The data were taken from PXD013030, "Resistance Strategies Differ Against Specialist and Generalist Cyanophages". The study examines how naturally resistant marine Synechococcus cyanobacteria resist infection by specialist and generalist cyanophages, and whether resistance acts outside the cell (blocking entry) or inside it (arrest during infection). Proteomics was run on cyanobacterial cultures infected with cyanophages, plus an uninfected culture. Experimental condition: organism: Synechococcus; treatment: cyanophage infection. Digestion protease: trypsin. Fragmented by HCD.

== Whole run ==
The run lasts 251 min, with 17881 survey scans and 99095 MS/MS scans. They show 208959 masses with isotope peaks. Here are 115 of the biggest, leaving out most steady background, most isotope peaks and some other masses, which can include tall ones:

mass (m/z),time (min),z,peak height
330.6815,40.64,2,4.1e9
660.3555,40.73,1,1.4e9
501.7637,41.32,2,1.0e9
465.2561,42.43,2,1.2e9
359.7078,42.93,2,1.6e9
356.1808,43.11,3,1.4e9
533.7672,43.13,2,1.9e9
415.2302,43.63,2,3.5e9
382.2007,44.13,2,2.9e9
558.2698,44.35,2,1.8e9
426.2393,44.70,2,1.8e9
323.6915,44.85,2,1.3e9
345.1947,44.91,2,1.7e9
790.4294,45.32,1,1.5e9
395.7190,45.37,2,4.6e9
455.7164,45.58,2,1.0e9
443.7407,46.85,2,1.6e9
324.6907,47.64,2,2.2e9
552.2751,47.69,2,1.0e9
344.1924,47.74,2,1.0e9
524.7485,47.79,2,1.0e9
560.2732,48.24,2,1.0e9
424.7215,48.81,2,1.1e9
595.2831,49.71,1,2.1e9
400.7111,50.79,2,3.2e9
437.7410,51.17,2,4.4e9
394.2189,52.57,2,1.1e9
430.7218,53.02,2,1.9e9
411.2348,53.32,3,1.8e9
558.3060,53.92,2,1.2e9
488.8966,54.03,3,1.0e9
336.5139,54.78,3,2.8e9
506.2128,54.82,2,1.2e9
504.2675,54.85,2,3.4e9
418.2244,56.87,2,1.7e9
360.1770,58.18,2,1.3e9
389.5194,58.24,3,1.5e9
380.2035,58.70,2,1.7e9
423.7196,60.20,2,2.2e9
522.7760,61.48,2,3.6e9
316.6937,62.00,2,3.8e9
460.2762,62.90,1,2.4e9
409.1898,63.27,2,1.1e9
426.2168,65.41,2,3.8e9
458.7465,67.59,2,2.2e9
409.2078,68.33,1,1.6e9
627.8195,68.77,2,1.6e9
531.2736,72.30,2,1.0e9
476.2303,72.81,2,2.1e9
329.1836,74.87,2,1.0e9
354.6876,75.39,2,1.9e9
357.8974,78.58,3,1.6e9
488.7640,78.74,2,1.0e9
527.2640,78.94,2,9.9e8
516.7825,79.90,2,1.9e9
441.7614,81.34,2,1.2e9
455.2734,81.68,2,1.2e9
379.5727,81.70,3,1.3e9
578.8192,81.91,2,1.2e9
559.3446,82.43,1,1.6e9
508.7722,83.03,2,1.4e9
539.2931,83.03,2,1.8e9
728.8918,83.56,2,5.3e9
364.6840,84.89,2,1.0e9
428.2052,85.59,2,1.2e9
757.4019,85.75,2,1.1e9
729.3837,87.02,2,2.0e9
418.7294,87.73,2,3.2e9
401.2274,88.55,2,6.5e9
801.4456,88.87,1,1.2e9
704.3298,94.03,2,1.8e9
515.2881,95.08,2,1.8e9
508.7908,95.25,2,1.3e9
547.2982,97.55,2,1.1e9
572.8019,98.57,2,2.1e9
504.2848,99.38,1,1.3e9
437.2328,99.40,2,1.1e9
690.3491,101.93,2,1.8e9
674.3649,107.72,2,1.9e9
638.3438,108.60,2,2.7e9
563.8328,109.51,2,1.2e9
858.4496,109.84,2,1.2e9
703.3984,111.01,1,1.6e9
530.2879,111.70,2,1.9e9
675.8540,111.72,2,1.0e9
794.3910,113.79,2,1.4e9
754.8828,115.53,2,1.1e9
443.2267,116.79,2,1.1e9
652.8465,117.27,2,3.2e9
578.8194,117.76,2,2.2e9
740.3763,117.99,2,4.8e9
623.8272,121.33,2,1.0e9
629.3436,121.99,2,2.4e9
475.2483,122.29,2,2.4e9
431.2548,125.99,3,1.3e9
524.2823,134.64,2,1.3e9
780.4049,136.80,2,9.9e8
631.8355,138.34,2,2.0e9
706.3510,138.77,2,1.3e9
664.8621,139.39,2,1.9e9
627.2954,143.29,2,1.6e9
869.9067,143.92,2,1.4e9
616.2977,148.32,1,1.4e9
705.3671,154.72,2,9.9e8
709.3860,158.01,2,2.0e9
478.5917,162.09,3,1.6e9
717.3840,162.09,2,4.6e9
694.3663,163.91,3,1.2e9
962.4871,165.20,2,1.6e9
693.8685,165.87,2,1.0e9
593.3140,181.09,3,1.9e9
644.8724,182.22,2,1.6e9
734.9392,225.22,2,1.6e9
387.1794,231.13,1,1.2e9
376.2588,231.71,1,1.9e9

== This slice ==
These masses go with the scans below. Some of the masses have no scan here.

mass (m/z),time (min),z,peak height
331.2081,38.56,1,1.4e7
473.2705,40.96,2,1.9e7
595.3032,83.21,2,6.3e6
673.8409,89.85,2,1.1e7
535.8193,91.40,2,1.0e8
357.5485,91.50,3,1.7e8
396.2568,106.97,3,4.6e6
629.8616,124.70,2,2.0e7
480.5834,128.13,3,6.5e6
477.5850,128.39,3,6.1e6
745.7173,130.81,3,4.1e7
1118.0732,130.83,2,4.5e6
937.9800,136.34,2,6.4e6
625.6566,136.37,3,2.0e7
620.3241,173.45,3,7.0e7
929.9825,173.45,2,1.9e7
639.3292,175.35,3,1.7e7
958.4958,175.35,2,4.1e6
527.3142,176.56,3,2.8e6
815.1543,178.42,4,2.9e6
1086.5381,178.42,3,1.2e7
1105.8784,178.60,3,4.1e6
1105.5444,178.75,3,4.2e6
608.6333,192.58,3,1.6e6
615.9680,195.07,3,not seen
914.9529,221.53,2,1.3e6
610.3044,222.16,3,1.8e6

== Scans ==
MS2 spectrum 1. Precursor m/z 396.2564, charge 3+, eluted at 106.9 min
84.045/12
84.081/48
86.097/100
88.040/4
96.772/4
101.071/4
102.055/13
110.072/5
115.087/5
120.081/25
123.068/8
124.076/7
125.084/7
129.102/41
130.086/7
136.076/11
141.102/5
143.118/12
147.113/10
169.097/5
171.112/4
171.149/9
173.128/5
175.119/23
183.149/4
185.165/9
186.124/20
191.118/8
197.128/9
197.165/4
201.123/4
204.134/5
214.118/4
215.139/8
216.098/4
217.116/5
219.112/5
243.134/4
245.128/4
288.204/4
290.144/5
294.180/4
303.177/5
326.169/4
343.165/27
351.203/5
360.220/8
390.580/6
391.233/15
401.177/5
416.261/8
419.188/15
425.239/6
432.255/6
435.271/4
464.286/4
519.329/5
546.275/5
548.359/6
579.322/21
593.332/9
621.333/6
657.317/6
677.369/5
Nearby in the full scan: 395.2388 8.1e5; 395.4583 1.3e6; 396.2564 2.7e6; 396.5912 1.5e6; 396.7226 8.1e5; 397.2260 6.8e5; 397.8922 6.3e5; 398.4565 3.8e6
What each peak is: 147.113 (y1 +K) | 294.180 (y2 +F) | 391.233 (y3 +P) | 519.329 (y4 +K) | 171.112 (b1 +(cam)-L) | 129.102 (y1-H2O) | 130.086 (y1-NH3) | 143.118 (a1) | 390.580 (parent-NH3 3+) | 84.081 (K-NH3 immonium) | 86.097 (L/I immonium) | 120.081 (F immonium)
Assignment: (cam)-LVTAIIKPFK (prob. 65%)

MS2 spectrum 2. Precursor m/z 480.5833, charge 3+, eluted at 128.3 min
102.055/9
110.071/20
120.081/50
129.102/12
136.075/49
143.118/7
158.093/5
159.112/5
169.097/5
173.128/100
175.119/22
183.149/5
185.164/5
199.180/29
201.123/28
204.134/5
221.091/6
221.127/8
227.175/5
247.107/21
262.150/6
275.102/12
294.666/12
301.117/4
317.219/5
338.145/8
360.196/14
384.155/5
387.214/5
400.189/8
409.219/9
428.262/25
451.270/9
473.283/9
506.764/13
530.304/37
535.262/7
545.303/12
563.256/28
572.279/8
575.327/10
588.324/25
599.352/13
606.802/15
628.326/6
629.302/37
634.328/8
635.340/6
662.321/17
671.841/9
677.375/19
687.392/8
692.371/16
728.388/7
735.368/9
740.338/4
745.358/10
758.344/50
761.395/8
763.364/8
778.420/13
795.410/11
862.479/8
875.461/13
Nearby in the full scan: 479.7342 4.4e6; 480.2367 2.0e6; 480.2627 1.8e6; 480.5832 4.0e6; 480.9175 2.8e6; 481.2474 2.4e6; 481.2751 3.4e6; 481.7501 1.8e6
What each peak is: 175.119 (y1 +R) | 360.196 (y3 +GQ) | 473.283 (y4 +L) | 530.304 (y5 +G) | 677.375 (y6 +F) | 778.420 (y7 +T) | 400.189 (b4) | 563.256 (b5 +Y) | 662.321 (b6 +V) | 763.364 (b7 +T) | 158.093 (y1-NH3) | 761.395 (y7-NH3) | 745.358 (b7-H2O) | 535.262 (a5) | 634.328 (a6) | 120.081 (F immonium) | 136.075 (Y immonium)
Assignment: RGDAYVTFGLGQR (prob. 99%)

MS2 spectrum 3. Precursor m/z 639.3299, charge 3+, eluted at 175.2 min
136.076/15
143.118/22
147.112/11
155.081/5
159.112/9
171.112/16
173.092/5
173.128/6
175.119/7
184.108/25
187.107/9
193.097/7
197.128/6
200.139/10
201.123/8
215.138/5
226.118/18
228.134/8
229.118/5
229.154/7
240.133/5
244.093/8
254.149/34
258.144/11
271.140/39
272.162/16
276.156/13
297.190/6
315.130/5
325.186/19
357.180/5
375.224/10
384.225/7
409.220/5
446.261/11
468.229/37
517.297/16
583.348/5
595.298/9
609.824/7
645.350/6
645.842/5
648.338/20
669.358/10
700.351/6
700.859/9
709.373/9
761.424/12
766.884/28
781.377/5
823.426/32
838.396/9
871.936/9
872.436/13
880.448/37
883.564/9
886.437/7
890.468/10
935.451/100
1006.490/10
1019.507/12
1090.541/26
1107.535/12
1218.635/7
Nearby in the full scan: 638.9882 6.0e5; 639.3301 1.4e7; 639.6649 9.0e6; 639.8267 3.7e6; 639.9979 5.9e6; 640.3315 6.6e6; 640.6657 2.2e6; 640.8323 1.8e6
What each peak is: 147.112 (y1 +K) | 276.156 (y2 +E) | 375.224 (y3 +V) | 446.261 (y4 +A) | 517.297 (y5 +A) | 648.338 (y6 +M) | 761.424 (y7 +L) | 890.468 (y8 +E) | 1019.507 (y9 +E) | 1090.541 (y10 +A) | 1218.635 (y11 +K) | 609.824 (y11 2+) | 645.350 (y12 2+ +A) | 709.373 (y13 2+ +Q) | 766.884 (y14 2+ +D) | 823.426 (y15 2+ +I) | 880.448 (y16 2+ +N) | 271.140 (b2 +(cam)-VN) | 384.225 (b3 +I) | 700.351 (b12 2+) | 258.144 (y2-H2O) | 700.859 (y13-NH3 2+) | 871.936 (y16-NH3 2+) | 315.130 (int(DQA)) | 357.180 (int(IDQ)) | 872.436 (y16-NH3 2+ 13C)
Assignment: (cam)-VNIDQAKAEELMAAVEK (prob. 70%)

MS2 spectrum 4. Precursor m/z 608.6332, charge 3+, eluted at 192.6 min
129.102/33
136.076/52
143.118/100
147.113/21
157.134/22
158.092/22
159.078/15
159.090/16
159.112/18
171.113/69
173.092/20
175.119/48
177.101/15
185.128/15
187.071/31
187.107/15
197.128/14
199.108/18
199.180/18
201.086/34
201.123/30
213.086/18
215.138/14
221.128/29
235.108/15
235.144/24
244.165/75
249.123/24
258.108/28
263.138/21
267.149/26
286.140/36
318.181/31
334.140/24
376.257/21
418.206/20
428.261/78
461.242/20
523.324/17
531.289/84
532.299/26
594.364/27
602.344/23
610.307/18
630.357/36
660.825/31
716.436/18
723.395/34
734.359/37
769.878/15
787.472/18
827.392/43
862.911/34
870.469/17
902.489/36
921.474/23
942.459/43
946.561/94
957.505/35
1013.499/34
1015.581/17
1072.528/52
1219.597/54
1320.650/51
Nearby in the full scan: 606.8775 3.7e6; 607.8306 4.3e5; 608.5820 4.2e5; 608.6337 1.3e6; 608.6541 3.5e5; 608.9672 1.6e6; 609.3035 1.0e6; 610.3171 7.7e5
What each peak is: 147.113 (y1 +K) | 376.257 (y3 +TK) | 523.324 (y4 +F) | 594.364 (y5 +A) | 723.395 (y6 +E) | 870.469 (y7 +F) | 957.505 (y8 +S) | 1072.528 (y9 +D) | 1219.597 (y10 +F) | 610.307 (y10 2+) | 1320.650 (y11 +T) | 660.825 (y11 2+) | 734.359 (y12 2+ +F) | 769.878 (y13 2+ +A) | 827.392 (y14 2+ +D) | 862.911 (y15 2+ +A) | 171.113 (b2 +VA) | 286.140 (b3 +D) | 129.102 (y1-H2O) | 143.118 (a2) | 258.108 (int(ADA)) | 334.140 (int(DAF))
Assignment: VADAFTFDSFEAFTKK (prob. 99%)

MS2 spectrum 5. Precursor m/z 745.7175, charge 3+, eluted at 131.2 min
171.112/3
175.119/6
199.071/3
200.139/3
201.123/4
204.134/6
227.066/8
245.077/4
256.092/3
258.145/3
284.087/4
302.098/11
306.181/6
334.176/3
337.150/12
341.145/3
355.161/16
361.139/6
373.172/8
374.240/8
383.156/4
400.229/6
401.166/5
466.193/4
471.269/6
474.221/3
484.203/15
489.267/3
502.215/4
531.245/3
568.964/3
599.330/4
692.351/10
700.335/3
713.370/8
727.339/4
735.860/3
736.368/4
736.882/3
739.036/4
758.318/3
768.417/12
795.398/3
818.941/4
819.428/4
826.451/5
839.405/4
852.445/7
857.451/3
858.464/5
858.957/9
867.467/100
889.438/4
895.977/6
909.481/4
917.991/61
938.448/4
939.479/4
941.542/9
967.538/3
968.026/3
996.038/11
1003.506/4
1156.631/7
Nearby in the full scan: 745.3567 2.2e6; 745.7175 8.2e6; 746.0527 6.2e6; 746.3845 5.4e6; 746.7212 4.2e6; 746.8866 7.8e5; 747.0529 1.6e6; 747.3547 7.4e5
What each peak is: 175.119 (y1 +R) | 400.229 (y3 +PQ) | 471.269 (y4 +A) | 599.330 (y5 +Q) | 713.370 (y6 +N) | 826.451 (y7 +L) | 768.417 (y13 2+) | 818.941 (y14 2+ +T) | 867.467 (y15 2+ +P) | 917.991 (y16 2+ +T) | 996.038 (y18 2+ +GV) | 245.077 (b2 +ED) | 302.098 (b3 +G) | 401.166 (b4 +V) | 502.215 (b5 +T) | 858.464 (y15-H2O 2+) | 858.957 (y15-NH3 2+) | 909.481 (y16-NH3 2+) | 227.066 (b2-H2O) | 284.087 (b3-H2O) | 383.156 (b4-H2O) | 484.203 (b5-H2O) | 373.172 (a4) | 474.221 (a5) | 201.123 (int(VT)) | 258.145 (int(GVT))
Assignment: EDGVTPTPVREDILNQAPQR (prob. 99%)

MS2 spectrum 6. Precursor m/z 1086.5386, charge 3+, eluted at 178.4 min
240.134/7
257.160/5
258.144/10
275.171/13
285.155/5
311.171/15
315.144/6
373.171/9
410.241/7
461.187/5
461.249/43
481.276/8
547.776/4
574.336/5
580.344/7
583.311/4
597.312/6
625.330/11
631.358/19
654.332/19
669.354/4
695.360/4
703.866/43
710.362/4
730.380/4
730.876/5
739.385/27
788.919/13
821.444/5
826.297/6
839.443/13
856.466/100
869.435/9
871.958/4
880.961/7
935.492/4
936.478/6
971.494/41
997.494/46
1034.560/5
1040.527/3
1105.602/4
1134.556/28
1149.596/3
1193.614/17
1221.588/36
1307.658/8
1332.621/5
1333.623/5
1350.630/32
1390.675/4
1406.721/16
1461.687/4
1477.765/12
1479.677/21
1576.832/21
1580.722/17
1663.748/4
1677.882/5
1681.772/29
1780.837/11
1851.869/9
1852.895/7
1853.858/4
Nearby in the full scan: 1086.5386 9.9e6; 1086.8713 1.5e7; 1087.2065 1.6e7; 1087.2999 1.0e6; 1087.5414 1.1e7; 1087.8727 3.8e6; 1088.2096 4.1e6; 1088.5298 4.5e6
What each peak is: 275.171 (y2 +QK) | 461.249 (y3 +W) | 574.336 (y4 +L) | 631.358 (y5 +G) | 856.466 (y7 +PQ) | 971.494 (y8 +D) | 1134.556 (y9 +Y) | 1221.588 (y10 +S) | 1350.630 (y11 +E) | 1479.677 (y12 +E) | 1580.722 (y13 +T) | 1681.772 (y14 +T) | 1780.837 (y15 +V) | 1851.869 (y16 +A) | 258.144 (b3 +ASV) | 373.171 (b4 +D) | 669.354 (b7 +PAK) | 869.435 (b9 +AE) | 997.494 (b10 +Q) | 547.776 (b11 2+ +P) | 1193.614 (b12 +V) | 597.312 (b12 2+) | 1307.658 (b13 +N) | 654.332 (b13 2+) | 1406.721 (b14 +V) | 703.866 (b14 2+) | 1477.765 (b15 +A) | 739.385 (b15 2+) | 1576.832 (b16 +V) | 788.919 (b16 2+) | 1677.882 (b17 +T) | 839.443 (b17 2+) | 257.160 (y2-H2O) | 1332.621 (y11-H2O) | 1663.748 (y14-H2O) | 240.134 (b3-H2O) | 695.360 (b14-NH3 2+) | 730.380 (b15-H2O 2+) | 730.876 (b15-NH3 2+) | 880.961 (b18-H2O 2+) | 1390.675 (b27-NH3 2+) | 285.155 (int(NVA)) | 311.171 (int(PVN)) | 315.144 (int(WQ)) | 410.241 (int(PVNV)) | 461.187 (int(TTEE)) | 481.276 (int(PVNVA)) | 580.344 (int(PVNVAV)) | 625.330 (int(PAKAEQ)) | 710.362 (int(PQGLWQ)) | 1333.623 (y11-H2O 13C)
Assignment: ASVDPAKAEQPVNVAVTTEESYDPQGLWQK (prob. 99%)

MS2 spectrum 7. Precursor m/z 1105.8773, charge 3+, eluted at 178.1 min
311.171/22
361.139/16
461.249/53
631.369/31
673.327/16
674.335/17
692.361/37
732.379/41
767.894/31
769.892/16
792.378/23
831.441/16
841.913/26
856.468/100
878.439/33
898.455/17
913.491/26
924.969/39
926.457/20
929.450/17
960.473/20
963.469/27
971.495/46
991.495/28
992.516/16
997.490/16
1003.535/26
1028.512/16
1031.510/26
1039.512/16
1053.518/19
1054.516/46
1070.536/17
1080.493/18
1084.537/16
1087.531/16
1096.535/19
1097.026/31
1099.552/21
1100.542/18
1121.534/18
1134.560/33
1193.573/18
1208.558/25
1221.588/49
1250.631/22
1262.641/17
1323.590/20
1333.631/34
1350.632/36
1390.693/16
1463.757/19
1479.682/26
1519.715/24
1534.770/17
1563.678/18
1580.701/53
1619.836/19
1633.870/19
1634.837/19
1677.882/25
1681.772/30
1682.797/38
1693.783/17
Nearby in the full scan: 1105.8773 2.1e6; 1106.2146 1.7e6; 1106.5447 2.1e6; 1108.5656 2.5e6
What each peak is: none
Assignment: none found

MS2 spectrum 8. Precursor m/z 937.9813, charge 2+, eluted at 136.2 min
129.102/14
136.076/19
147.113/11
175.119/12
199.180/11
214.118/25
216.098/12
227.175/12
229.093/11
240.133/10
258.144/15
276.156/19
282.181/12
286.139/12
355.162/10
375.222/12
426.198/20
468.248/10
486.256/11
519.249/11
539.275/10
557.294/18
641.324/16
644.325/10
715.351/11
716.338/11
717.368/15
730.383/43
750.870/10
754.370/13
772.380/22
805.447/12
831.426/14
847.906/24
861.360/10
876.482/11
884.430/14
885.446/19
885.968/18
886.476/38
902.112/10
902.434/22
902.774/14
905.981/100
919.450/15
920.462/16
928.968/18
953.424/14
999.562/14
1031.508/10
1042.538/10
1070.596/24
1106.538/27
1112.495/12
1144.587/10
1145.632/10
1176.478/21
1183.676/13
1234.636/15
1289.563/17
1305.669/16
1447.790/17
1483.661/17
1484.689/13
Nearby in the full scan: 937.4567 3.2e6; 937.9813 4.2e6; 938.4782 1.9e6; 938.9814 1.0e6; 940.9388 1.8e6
What each peak is: 147.113 (y1 +K) | 276.156 (y2 +E) | 375.222 (y3 +V) | 1106.538 (y10) | 1234.636 (y11 +K) | 1305.669 (y12 +A) | 717.368 (y13 2+ +Q) | 831.426 (y15 2+ +ID) | 214.118 (b2 +VN) | 641.324 (b6) | 715.351 (b13 2+) | 750.870 (b14 2+ +A) | 129.102 (y1-H2O) | 258.144 (y2-H2O) | 1042.538 (y10-CH4SO) | 905.981 (parent-CH4SO 2+) | 928.968 (parent-H2O 2+)
Assignment: VNIDQAKAEELM(ox)AAVEK (prob. 99%)

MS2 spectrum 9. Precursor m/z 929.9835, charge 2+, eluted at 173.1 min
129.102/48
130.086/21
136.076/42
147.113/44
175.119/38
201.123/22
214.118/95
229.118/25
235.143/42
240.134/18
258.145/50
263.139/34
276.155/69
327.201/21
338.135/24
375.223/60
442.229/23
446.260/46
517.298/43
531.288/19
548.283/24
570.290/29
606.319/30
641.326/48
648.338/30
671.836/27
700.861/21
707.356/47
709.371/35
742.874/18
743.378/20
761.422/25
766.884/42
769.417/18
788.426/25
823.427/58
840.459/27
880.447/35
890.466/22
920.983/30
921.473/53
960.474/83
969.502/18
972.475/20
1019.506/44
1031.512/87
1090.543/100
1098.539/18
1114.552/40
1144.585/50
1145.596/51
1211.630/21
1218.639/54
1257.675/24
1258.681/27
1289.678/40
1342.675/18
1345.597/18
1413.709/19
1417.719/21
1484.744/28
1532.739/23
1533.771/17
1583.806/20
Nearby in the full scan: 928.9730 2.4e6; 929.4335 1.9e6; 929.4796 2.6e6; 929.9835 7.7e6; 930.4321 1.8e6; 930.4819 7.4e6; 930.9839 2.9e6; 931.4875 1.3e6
Relative to scan 8, the neutral mass is about 16.00 Da lighter. The peaks in common include scan 8's b2, b6, y1, y2 and y3. Moved by the same mass, divided by the ion's charge: that scan's b13 2+ to 707.356, b14 2+ to 742.874, y10 to 1090.543, y11 to 1218.639, y12 to 1289.678.
What each peak is: 147.113 (y1 +K) | 276.155 (y2 +E) | 375.223 (y3 +V) | 446.260 (y4 +A) | 517.298 (y5 +A) | 648.338 (y6 +M) | 761.422 (y7 +L) | 890.466 (y8 +E) | 1019.506 (y9 +E) | 1090.543 (y10 +A) | 1218.639 (y11 +K) | 1289.678 (y12 +A) | 709.371 (y13 2+ +Q) | 766.884 (y14 2+ +D) | 823.427 (y15 2+ +I) | 880.447 (y16 2+ +N) | 214.118 (b2 +VN) | 327.201 (b3 +I) | 442.229 (b4 +D) | 570.290 (b5 +Q) | 641.326 (b6 +A) | 769.417 (b7 +K) | 840.459 (b8 +A) | 969.502 (b9 +E) | 1098.539 (b10 +E) | 1211.630 (b11 +L) | 606.319 (b11 2+) | 1342.675 (b12 +M) | 671.836 (b12 2+) | 1413.709 (b13 +A) | 707.356 (b13 2+) | 1484.744 (b14 +A) | 742.874 (b14 2+) | 1583.806 (b15 +V) | 129.102 (y1-H2O) | 130.086 (y1-NH3) | 258.145 (y2-H2O) | 700.861 (y13-NH3 2+) | 920.983 (parent-H2O 2+) | 921.473 (parent-NH3 2+) | 201.123 (int(ID-CO)) | 229.118 (int(ID)) | 743.378 (b14 2+ 13C)
Assignment: VNIDQAKAEELMAAVEK (prob. 99%)

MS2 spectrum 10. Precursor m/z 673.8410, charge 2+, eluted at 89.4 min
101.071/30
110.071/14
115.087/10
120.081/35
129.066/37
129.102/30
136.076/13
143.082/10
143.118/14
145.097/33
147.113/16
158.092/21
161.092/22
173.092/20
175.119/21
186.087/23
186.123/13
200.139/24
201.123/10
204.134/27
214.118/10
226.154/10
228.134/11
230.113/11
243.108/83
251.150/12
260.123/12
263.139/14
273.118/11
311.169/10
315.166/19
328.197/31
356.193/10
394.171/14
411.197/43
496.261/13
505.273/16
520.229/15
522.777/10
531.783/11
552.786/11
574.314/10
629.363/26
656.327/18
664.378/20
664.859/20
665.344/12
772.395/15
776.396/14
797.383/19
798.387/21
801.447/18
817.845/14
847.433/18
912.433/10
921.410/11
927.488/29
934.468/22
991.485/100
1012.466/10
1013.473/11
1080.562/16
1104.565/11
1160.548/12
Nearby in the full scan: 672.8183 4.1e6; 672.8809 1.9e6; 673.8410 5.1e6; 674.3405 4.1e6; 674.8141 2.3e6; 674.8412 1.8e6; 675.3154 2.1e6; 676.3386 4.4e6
What each peak is: 147.113 (y1 +K) | 204.134 (y2 +G) | 629.363 (y7) | 776.396 (y8 +M(ox)) | 847.433 (y9 +A) | 934.468 (y10 +S) | 991.485 (y11 +G) | 1104.565 (y12 +I) | 552.786 (y12 2+) | 129.066 (b2 +GA) | 243.108 (b3 +N) | 356.193 (b4 +I) | 129.102 (y1-H2O) | 186.123 (y2-H2O) | 927.488 (y11-CH4SO) | 101.071 (a2) | 328.197 (a4) | 228.134 (int(GLG))
Assignment: GANIGSAM(ox)GPTGLGK (prob. 99%)

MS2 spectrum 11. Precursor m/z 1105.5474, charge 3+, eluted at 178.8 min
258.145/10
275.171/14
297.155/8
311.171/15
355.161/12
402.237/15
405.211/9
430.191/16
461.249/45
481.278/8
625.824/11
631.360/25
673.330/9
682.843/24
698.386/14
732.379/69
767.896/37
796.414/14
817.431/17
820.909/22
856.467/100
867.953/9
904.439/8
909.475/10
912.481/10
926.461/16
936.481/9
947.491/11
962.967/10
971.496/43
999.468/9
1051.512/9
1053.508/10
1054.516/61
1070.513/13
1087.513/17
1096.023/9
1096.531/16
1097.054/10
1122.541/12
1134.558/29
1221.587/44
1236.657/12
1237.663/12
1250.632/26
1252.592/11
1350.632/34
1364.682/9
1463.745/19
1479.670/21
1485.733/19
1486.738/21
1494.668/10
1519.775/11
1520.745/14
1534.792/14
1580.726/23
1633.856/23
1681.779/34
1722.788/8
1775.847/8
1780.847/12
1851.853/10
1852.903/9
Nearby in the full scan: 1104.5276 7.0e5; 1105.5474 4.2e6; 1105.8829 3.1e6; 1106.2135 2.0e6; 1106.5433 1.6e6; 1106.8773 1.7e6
What each peak is: none
Assignment: none found

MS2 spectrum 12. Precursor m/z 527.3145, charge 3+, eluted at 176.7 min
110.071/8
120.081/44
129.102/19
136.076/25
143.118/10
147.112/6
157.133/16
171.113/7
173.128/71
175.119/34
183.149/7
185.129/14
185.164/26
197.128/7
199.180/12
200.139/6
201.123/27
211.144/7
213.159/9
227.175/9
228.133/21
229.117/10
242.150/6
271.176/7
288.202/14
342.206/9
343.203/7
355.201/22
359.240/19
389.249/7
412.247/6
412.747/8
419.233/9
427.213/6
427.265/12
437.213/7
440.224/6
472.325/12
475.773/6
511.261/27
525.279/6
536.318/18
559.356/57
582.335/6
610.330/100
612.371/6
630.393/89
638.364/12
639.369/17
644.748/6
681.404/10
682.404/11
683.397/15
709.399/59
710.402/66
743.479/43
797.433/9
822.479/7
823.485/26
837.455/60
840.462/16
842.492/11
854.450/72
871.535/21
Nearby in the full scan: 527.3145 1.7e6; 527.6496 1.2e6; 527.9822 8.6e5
What each peak is: 175.119 (y1 +R) | 288.202 (y2 +I) | 359.240 (y3 +A) | 472.325 (y4 +L) | 559.356 (y5 +S) | 630.393 (y6 +A) | 743.479 (y7 +I) | 871.535 (y8 +Q) | 440.224 (b4) | 511.261 (b5 +A) | 610.330 (b6 +V) | 709.399 (b7 +V) | 355.201 (b7 2+) | 837.455 (b8 +Q) | 419.233 (b8 2+) | 475.773 (b9 2+ +I) | 271.176 (y2-NH3) | 427.265 (y8-H2O 2+) | 582.335 (a6) | 681.404 (a7) | 143.118 (int(AV-CO)) | 157.133 (int(IA-CO)) | 171.113 (int(AV)) | 173.128 (int(SL-CO)) | 185.129 (int(IA)) | 200.139 (int(VQ-CO)) | 201.123 (int(SL)) | 228.133 (int(VQ)) | 242.150 (int(QI))
Assignment: ARPDAVVQIASLAIR (prob. 99%)

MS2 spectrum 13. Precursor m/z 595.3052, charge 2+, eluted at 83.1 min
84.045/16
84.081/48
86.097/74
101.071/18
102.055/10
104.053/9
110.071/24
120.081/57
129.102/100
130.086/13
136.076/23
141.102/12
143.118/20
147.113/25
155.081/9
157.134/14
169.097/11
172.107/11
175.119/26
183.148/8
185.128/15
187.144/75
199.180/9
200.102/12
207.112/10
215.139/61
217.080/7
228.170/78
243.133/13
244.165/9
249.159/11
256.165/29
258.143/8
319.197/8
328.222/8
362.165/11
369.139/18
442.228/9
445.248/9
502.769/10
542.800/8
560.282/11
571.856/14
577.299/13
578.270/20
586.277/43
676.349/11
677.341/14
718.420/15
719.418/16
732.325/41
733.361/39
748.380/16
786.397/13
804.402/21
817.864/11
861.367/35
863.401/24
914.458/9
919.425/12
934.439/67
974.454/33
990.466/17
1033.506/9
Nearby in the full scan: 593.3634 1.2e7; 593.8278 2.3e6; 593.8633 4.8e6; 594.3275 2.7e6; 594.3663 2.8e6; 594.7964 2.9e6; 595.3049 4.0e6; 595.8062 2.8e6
What each peak is: 175.119 (y1 +R) | 578.270 (y5) | 677.341 (y6 +V) | 748.380 (y7 +A) | 863.401 (y8 +D) | 934.439 (y9 +A) | 1033.506 (y10 +V) | 256.165 (b2 +(cam)-VV) | 442.228 (b4 +AD) | 129.102 (a1) | 228.170 (a2)
Assignment: (cam)-VVADAVTAAC(cam)R (prob. 75%)

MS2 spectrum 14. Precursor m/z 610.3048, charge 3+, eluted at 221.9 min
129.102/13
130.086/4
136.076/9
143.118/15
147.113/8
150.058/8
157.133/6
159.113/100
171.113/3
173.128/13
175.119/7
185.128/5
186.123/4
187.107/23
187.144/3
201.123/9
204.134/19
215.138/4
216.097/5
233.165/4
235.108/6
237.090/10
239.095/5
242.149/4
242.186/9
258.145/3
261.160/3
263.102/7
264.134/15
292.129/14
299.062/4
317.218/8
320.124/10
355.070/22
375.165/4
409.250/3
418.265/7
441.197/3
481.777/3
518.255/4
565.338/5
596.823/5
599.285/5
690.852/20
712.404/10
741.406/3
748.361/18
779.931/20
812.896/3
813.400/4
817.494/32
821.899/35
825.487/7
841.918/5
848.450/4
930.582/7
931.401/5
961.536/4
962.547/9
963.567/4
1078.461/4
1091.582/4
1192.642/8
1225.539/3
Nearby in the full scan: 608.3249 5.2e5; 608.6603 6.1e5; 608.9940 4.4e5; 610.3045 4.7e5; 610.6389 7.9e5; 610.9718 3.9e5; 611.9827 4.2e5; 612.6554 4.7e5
What each peak is: 147.113 (y1 +K) | 204.134 (y2 +G) | 317.218 (y3 +L) | 159.113 (y3 2+) | 418.265 (y4 +T) | 565.338 (y5 +F) | 712.404 (y6 +F) | 825.487 (y7 +L) | 962.547 (y8 +H) | 481.777 (y8 2+) | 1091.582 (y9 +E) | 1192.642 (y10 +T) | 596.823 (y10 2+) | 690.852 (y12 2+ +GM) | 748.361 (y13 2+ +D) | 821.899 (y14 2+ +F) | 187.107 (b2 +SV) | 129.102 (y1-H2O) | 130.086 (y1-NH3) | 186.123 (y2-H2O) | 201.123 (y4-NH3 2+) | 812.896 (y14-H2O 2+) | 143.118 (int(LG-CO)) | 171.113 (int(LG)) | 187.144 (int(TL-CO)) | 215.138 (int(TL)) | 233.165 (int(LF-CO)) | 235.108 (int(FD-CO)) | 261.160 (int(LF)) | 263.102 (int(FD)) | 320.124 (int(FDG)) | 813.400 (y14-H2O 2+ 13C)
Assignment: SVFDGMTEHLFFTLGK (prob. 99%)

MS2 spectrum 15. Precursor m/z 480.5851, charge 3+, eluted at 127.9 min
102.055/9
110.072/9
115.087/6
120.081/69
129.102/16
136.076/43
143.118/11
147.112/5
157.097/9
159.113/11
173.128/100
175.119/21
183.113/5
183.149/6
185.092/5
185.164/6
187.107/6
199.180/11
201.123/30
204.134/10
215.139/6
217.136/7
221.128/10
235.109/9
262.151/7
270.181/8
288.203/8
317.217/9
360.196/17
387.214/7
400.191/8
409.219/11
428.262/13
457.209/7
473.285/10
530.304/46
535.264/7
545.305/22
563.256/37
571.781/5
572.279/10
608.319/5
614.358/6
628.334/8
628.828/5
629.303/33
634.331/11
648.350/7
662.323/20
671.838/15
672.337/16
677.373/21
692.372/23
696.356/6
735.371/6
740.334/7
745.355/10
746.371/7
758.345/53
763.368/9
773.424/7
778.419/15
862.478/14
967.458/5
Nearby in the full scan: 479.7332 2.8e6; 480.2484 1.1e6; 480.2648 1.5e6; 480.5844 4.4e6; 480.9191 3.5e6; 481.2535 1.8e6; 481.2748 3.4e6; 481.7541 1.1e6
Same precursor as scan 2 and at about the same time. Recurring here: scan 2's b6, b7, y1, y3, y4, y5, y6 and y7.
What each peak is: 175.119 (y1 +R) | 360.196 (y3 +GQ) | 473.285 (y4 +L) | 530.304 (y5 +G) | 677.373 (y6 +F) | 778.419 (y7 +T) | 400.191 (b4) | 563.256 (b5 +Y) | 662.323 (b6 +V) | 763.368 (b7 +T) | 967.458 (b9 +FG) | 745.355 (b7-H2O) | 535.264 (a5) | 634.331 (a6) | 120.081 (F immonium) | 136.076 (Y immonium)
Assignment: RGDAYVTFGLGQR (prob. 99%)

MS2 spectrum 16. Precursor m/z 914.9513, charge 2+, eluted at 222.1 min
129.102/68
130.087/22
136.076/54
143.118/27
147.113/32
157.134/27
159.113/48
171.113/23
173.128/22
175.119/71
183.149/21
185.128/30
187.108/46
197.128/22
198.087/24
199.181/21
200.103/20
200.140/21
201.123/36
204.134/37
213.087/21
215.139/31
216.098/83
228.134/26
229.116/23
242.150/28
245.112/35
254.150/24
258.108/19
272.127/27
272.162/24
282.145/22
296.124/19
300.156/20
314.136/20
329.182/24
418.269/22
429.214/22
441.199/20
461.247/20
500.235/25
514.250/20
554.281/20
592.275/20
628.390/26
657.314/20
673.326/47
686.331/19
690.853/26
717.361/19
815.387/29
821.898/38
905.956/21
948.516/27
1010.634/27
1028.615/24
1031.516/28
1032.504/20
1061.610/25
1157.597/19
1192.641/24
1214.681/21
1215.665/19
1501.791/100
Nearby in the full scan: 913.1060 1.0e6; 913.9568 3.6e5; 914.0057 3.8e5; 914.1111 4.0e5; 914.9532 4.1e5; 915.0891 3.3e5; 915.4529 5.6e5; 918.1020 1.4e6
The same neutral mass as scan 14, in a different charge state and at about the same time. Recurring here: that scan's b2, y1, y2, y4, y10, y12 2+ and y14 2+.
What each peak is: 147.113 (y1 +K) | 204.134 (y2 +G) | 418.269 (y4 +TL) | 1192.641 (y10) | 690.853 (y12 2+ +GM) | 821.898 (y14 2+ +FD) | 187.108 (b2 +SV) | 129.102 (y1-H2O) | 130.087 (y1-NH3) | 159.113 (a2) | 905.956 (parent-H2O 2+)
Assignment: SVFDGMTEHLFFTLGK (prob. 90%)

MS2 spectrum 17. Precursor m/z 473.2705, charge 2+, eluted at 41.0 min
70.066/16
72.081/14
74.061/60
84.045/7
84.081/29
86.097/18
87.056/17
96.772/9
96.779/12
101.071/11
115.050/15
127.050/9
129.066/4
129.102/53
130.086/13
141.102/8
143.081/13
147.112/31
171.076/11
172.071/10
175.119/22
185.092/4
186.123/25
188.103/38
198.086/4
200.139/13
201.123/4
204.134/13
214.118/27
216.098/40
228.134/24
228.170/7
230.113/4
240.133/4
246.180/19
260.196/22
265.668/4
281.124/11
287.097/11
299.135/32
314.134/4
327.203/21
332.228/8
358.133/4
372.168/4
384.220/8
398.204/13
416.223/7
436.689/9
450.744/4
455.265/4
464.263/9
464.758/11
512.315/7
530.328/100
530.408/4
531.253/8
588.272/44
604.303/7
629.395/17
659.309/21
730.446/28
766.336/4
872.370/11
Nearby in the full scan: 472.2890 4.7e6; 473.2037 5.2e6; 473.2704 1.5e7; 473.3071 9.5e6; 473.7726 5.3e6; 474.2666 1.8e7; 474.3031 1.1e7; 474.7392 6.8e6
What each peak is: 147.112 (y1 +K) | 332.228 (y2 +K(cam)) | 530.328 (y4 +PT) | 265.668 (y4 2+) | 629.395 (y5 +V) | 730.446 (y6 +T) | 216.098 (b2 +NT) | 129.102 (y1-H2O) | 130.086 (y1-NH3) | 512.315 (y4-H2O) | 198.086 (b2-H2O) | 299.135 (b3-H2O) | 398.204 (b4-H2O) | 87.056 (a1) | 188.103 (a2) | 464.263 (parent-H2O 2+) | 464.758 (parent-NH3 2+) | 70.066 (P immonium) | 72.081 (V immonium) | 74.061 (T immonium) | 84.081 (K-NH3 immonium)
Assignment: NTTVPTK(cam)K (prob. 75%)

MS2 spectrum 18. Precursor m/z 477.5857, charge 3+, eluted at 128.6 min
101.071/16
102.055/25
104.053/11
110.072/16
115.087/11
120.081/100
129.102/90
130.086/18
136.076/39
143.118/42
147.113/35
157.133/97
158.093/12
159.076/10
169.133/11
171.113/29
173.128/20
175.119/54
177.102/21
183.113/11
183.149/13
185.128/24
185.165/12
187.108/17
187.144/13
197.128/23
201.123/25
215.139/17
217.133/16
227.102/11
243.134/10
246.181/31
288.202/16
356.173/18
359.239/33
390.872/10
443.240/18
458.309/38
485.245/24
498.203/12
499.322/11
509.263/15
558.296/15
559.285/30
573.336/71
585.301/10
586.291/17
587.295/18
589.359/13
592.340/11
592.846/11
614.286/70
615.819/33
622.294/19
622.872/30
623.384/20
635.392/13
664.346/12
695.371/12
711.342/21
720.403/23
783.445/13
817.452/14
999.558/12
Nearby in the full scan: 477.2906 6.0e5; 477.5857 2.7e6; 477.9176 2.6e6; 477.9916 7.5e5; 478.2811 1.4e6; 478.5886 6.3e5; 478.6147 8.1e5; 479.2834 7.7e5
What each peak is: 175.119 (y1 +R) | 288.202 (y2 +L) | 359.239 (y3 +A) | 458.309 (y4 +V) | 573.336 (y5 +D) | 720.403 (y6 +F) | 817.452 (y7 +P) | 485.245 (b4) | 614.286 (b5 +E) | 711.342 (b6 +P) | 356.173 (b6 2+) | 158.093 (y1-NH3) | 120.081 (b2-NH3 2+) | 177.102 (b3-H2O 2+) | 586.291 (a5) | 102.055 (E immonium)
Assignment: VRDNEPFDVALR (prob. 99%)

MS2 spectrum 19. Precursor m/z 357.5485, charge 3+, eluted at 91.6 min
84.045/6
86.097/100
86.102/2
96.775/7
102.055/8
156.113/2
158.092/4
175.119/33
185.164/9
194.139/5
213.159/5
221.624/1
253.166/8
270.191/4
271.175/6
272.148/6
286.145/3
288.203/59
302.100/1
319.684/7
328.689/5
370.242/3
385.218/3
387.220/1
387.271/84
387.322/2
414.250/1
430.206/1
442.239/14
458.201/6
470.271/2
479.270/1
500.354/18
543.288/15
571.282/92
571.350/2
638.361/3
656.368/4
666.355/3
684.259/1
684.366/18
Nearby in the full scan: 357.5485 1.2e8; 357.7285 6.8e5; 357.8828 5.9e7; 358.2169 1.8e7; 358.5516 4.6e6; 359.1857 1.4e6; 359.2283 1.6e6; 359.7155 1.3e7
What each peak is: 175.119 (y1 +R) | 288.203 (y2 +L) | 387.271 (y3 +V) | 194.139 (y3 2+) | 500.354 (y4 +I) | 270.191 (b2 +LR) | 385.218 (b3 +D) | 442.239 (b4 +G) | 221.624 (b4 2+) | 571.282 (b5 +E) | 286.145 (b5 2+) | 684.366 (b6 +I) | 158.092 (y1-NH3) | 271.175 (y2-NH3) | 370.242 (y3-NH3) | 470.271 (y8-H2O 2+) | 253.166 (b2-NH3) | 666.355 (b6-H2O) | 543.288 (a5) | 656.368 (a6) | 185.164 (int(IV-CO)) | 213.159 (int(IV)) | 302.100 (int(DGE)) | 458.201 (int(RDGE)) | 84.045 (E-H2O immonium) | 86.097 (L/I immonium) | 102.055 (E immonium)
Assignment: LRDGEIVLR (prob. 99%)

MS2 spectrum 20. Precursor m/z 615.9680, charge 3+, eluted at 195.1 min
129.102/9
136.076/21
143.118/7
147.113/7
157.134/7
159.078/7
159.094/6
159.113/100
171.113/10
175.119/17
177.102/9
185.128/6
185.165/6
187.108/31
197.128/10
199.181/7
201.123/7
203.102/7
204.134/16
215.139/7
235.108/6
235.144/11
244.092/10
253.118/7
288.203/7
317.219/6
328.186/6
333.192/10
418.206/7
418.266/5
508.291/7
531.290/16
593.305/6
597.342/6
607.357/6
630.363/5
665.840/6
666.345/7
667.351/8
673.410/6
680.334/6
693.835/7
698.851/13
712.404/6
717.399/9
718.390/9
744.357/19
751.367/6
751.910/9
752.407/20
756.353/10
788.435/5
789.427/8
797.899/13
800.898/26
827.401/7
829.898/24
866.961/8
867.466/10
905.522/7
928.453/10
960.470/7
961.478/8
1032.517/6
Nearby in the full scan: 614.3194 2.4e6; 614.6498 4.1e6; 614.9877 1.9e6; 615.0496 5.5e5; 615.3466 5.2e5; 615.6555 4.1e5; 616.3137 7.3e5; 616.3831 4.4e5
What each peak is: 147.113 (y1 +K) | 204.134 (y2 +G) | 317.219 (y3 +L) | 159.113 (y3 2+) | 418.266 (y4 +T) | 712.404 (y6 +FF) | 698.851 (y12 2+) | 829.898 (y14 2+ +FD) | 187.108 (b2 +SV) | 129.102 (y1-H2O) | 201.123 (y4-NH3 2+) | 797.899 (y14-CH4SO 2+)
Assignment: SVFDGM(ox)TEHLFFTLGK with an M+1 precursor (prob. 95%)

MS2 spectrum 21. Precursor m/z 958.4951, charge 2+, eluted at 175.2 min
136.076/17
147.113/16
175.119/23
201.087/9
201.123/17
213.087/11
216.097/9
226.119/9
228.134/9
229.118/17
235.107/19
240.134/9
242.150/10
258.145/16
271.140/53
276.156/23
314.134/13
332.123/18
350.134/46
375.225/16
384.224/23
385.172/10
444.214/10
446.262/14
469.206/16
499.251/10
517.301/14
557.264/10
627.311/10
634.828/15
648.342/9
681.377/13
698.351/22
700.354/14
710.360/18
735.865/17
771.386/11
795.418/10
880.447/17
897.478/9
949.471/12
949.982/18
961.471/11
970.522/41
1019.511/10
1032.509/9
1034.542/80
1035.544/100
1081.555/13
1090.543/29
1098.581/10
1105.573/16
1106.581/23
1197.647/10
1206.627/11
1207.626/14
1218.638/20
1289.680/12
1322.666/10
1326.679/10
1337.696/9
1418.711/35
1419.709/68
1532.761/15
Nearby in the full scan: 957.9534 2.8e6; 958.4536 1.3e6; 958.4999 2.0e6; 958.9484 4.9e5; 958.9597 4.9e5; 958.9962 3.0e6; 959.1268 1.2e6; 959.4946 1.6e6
Compared with scan 9, the neutral mass is about 57.02 Da heavier. Shared peaks include that scan's y4, y5, y6, y9, y10, y11, y12 and y16 2+. Shifted by that mass: scan 9's b2 to 271.140, b3 to 384.224, b4 to 499.251, b5 to 627.311, b6 to 698.351.
What each peak is: 147.113 (y1 +K) | 276.156 (y2 +E) | 375.225 (y3 +V) | 446.262 (y4 +A) | 517.301 (y5 +A) | 648.342 (y6 +M) | 1019.511 (y9 +EEL) | 1090.543 (y10 +A) | 1218.638 (y11 +K) | 1289.680 (y12 +A) | 1532.761 (y14 +DQ) | 880.447 (y16 2+ +NI) | 271.140 (b2 +(cam)-VN) | 384.224 (b3 +I) | 499.251 (b4 +D) | 627.311 (b5 +Q) | 698.351 (b6 +A) | 897.478 (b8 +KA) | 634.828 (b11 2+ +EEL) | 700.354 (b12 2+ +M) | 735.865 (b13 2+ +A) | 771.386 (b14 2+ +A) | 258.145 (y2-H2O) | 949.982 (parent-NH3 2+) | 242.150 (int(AAV))
Assignment: (cam)-VNIDQAKAEELMAAVEK (prob. 70%)

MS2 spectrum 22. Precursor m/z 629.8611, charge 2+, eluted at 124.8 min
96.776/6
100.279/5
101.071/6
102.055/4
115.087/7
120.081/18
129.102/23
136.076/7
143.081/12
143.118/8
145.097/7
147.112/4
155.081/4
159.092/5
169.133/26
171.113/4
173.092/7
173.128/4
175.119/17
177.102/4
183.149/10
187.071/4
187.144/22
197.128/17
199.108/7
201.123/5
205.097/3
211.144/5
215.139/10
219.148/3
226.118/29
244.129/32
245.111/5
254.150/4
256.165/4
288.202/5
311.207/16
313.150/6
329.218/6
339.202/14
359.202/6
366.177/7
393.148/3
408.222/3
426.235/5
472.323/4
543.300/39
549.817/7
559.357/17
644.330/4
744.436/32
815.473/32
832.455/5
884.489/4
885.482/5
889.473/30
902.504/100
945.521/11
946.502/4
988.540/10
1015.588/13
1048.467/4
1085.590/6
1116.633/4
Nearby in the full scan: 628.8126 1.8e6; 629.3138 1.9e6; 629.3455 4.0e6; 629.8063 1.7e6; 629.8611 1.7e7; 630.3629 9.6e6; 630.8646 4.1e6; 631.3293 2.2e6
What each peak is: 175.119 (y1 +R) | 288.202 (y2 +I) | 472.323 (y4 +AI) | 559.357 (y5 +S) | 744.436 (y7 +NA) | 815.473 (y8 +A) | 902.504 (y9 +S) | 1015.588 (y10 +I) | 1116.633 (y11 +T) | 143.081 (b2 +AA) | 244.129 (b3 +T) | 884.489 (y9-H2O) | 885.482 (y9-NH3) | 549.817 (y11-H2O 2+) | 226.118 (b3-H2O) | 339.202 (b4-H2O) | 426.235 (b5-H2O) | 115.087 (a2) | 145.097 (int(AT-CO)) | 155.081 (int(AT-H2O)) | 173.092 (int(AT)) | 173.128 (int(IS-CO)) | 187.144 (int(TI-CO)) | 197.128 (int(TI-H2O)) | 201.123 (int(IS)) | 215.139 (int(TI))
Assignment: AATISANASAIIR (prob. 99%)

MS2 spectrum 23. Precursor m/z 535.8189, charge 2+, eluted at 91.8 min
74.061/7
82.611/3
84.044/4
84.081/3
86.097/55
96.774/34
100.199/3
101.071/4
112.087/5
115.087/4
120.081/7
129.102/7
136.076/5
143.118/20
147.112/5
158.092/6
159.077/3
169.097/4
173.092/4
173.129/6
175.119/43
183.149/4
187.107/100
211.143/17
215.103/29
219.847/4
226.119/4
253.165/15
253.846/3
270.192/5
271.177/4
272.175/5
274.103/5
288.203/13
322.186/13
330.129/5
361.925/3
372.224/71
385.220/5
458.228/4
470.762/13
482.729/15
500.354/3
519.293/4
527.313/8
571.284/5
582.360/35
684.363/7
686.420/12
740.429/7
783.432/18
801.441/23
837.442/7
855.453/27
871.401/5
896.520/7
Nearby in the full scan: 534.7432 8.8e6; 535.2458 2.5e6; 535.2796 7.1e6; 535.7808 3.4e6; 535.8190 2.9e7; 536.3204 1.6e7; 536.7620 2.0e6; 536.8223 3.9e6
The same neutral mass as scan 19, at another charge and at about the same time. The peaks in common include scan 19's b2, b3, b5, b6, y1, y2 and y4.
What each peak is: 175.119 (y1 +R) | 288.203 (y2 +L) | 500.354 (y4 +IV) | 686.420 (y6 +GE) | 801.441 (y7 +D) | 270.192 (b2 +LR) | 385.220 (b3 +D) | 571.284 (b5 +GE) | 684.363 (b6 +I) | 783.432 (b7 +V) | 896.520 (b8 +L) | 158.092 (y1-NH3) | 271.177 (y2-NH3) | 470.762 (y8-NH3 2+) | 253.165 (b2-NH3) | 84.044 (E-H2O immonium) | 86.097 (L/I immonium) | 112.087 (R-NH3 immonium)
Assignment: LRDGEIVLR (prob. 99%)

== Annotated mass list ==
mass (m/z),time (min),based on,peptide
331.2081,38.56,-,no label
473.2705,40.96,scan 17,NTTVPTK(cam)K (uncertain)
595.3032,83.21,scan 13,(cam)-VVADAVTAAC(cam)R (uncertain)
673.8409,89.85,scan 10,GANIGSAM(ox)GPTGLGK
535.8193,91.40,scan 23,LRDGEIVLR
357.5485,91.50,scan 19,LRDGEIVLR
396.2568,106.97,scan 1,(cam)-LVTAIIKPFK (uncertain)
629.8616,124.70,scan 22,AATISANASAIIR
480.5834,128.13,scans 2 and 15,RGDAYVTFGLGQR
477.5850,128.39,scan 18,VRDNEPFDVALR
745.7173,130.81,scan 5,EDGVTPTPVREDILNQAPQR
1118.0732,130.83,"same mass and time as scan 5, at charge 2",EDGVTPTPVREDILNQAPQR
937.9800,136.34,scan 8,VNIDQAKAEELM(ox)AAVEK
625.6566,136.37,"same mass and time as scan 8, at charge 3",VNIDQAKAEELM(ox)AAVEK
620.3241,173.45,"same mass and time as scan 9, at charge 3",VNIDQAKAEELMAAVEK
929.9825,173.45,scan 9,VNIDQAKAEELMAAVEK
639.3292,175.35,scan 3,(cam)-VNIDQAKAEELMAAVEK (uncertain)
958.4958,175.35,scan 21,(cam)-VNIDQAKAEELMAAVEK (uncertain)
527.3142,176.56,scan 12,ARPDAVVQIASLAIR
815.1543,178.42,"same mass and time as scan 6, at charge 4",ASVDPAKAEQPVNVAVTTEESYDPQGLWQK
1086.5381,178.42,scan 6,ASVDPAKAEQPVNVAVTTEESYDPQGLWQK
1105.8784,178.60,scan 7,no label
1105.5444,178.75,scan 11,no label
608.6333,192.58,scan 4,VADAFTFDSFEAFTKK
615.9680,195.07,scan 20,SVFDGM(ox)TEHLFFTLGK with an M+1 precursor
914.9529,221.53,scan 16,SVFDGMTEHLFFTLGK
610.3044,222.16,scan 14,SVFDGMTEHLFFTLGK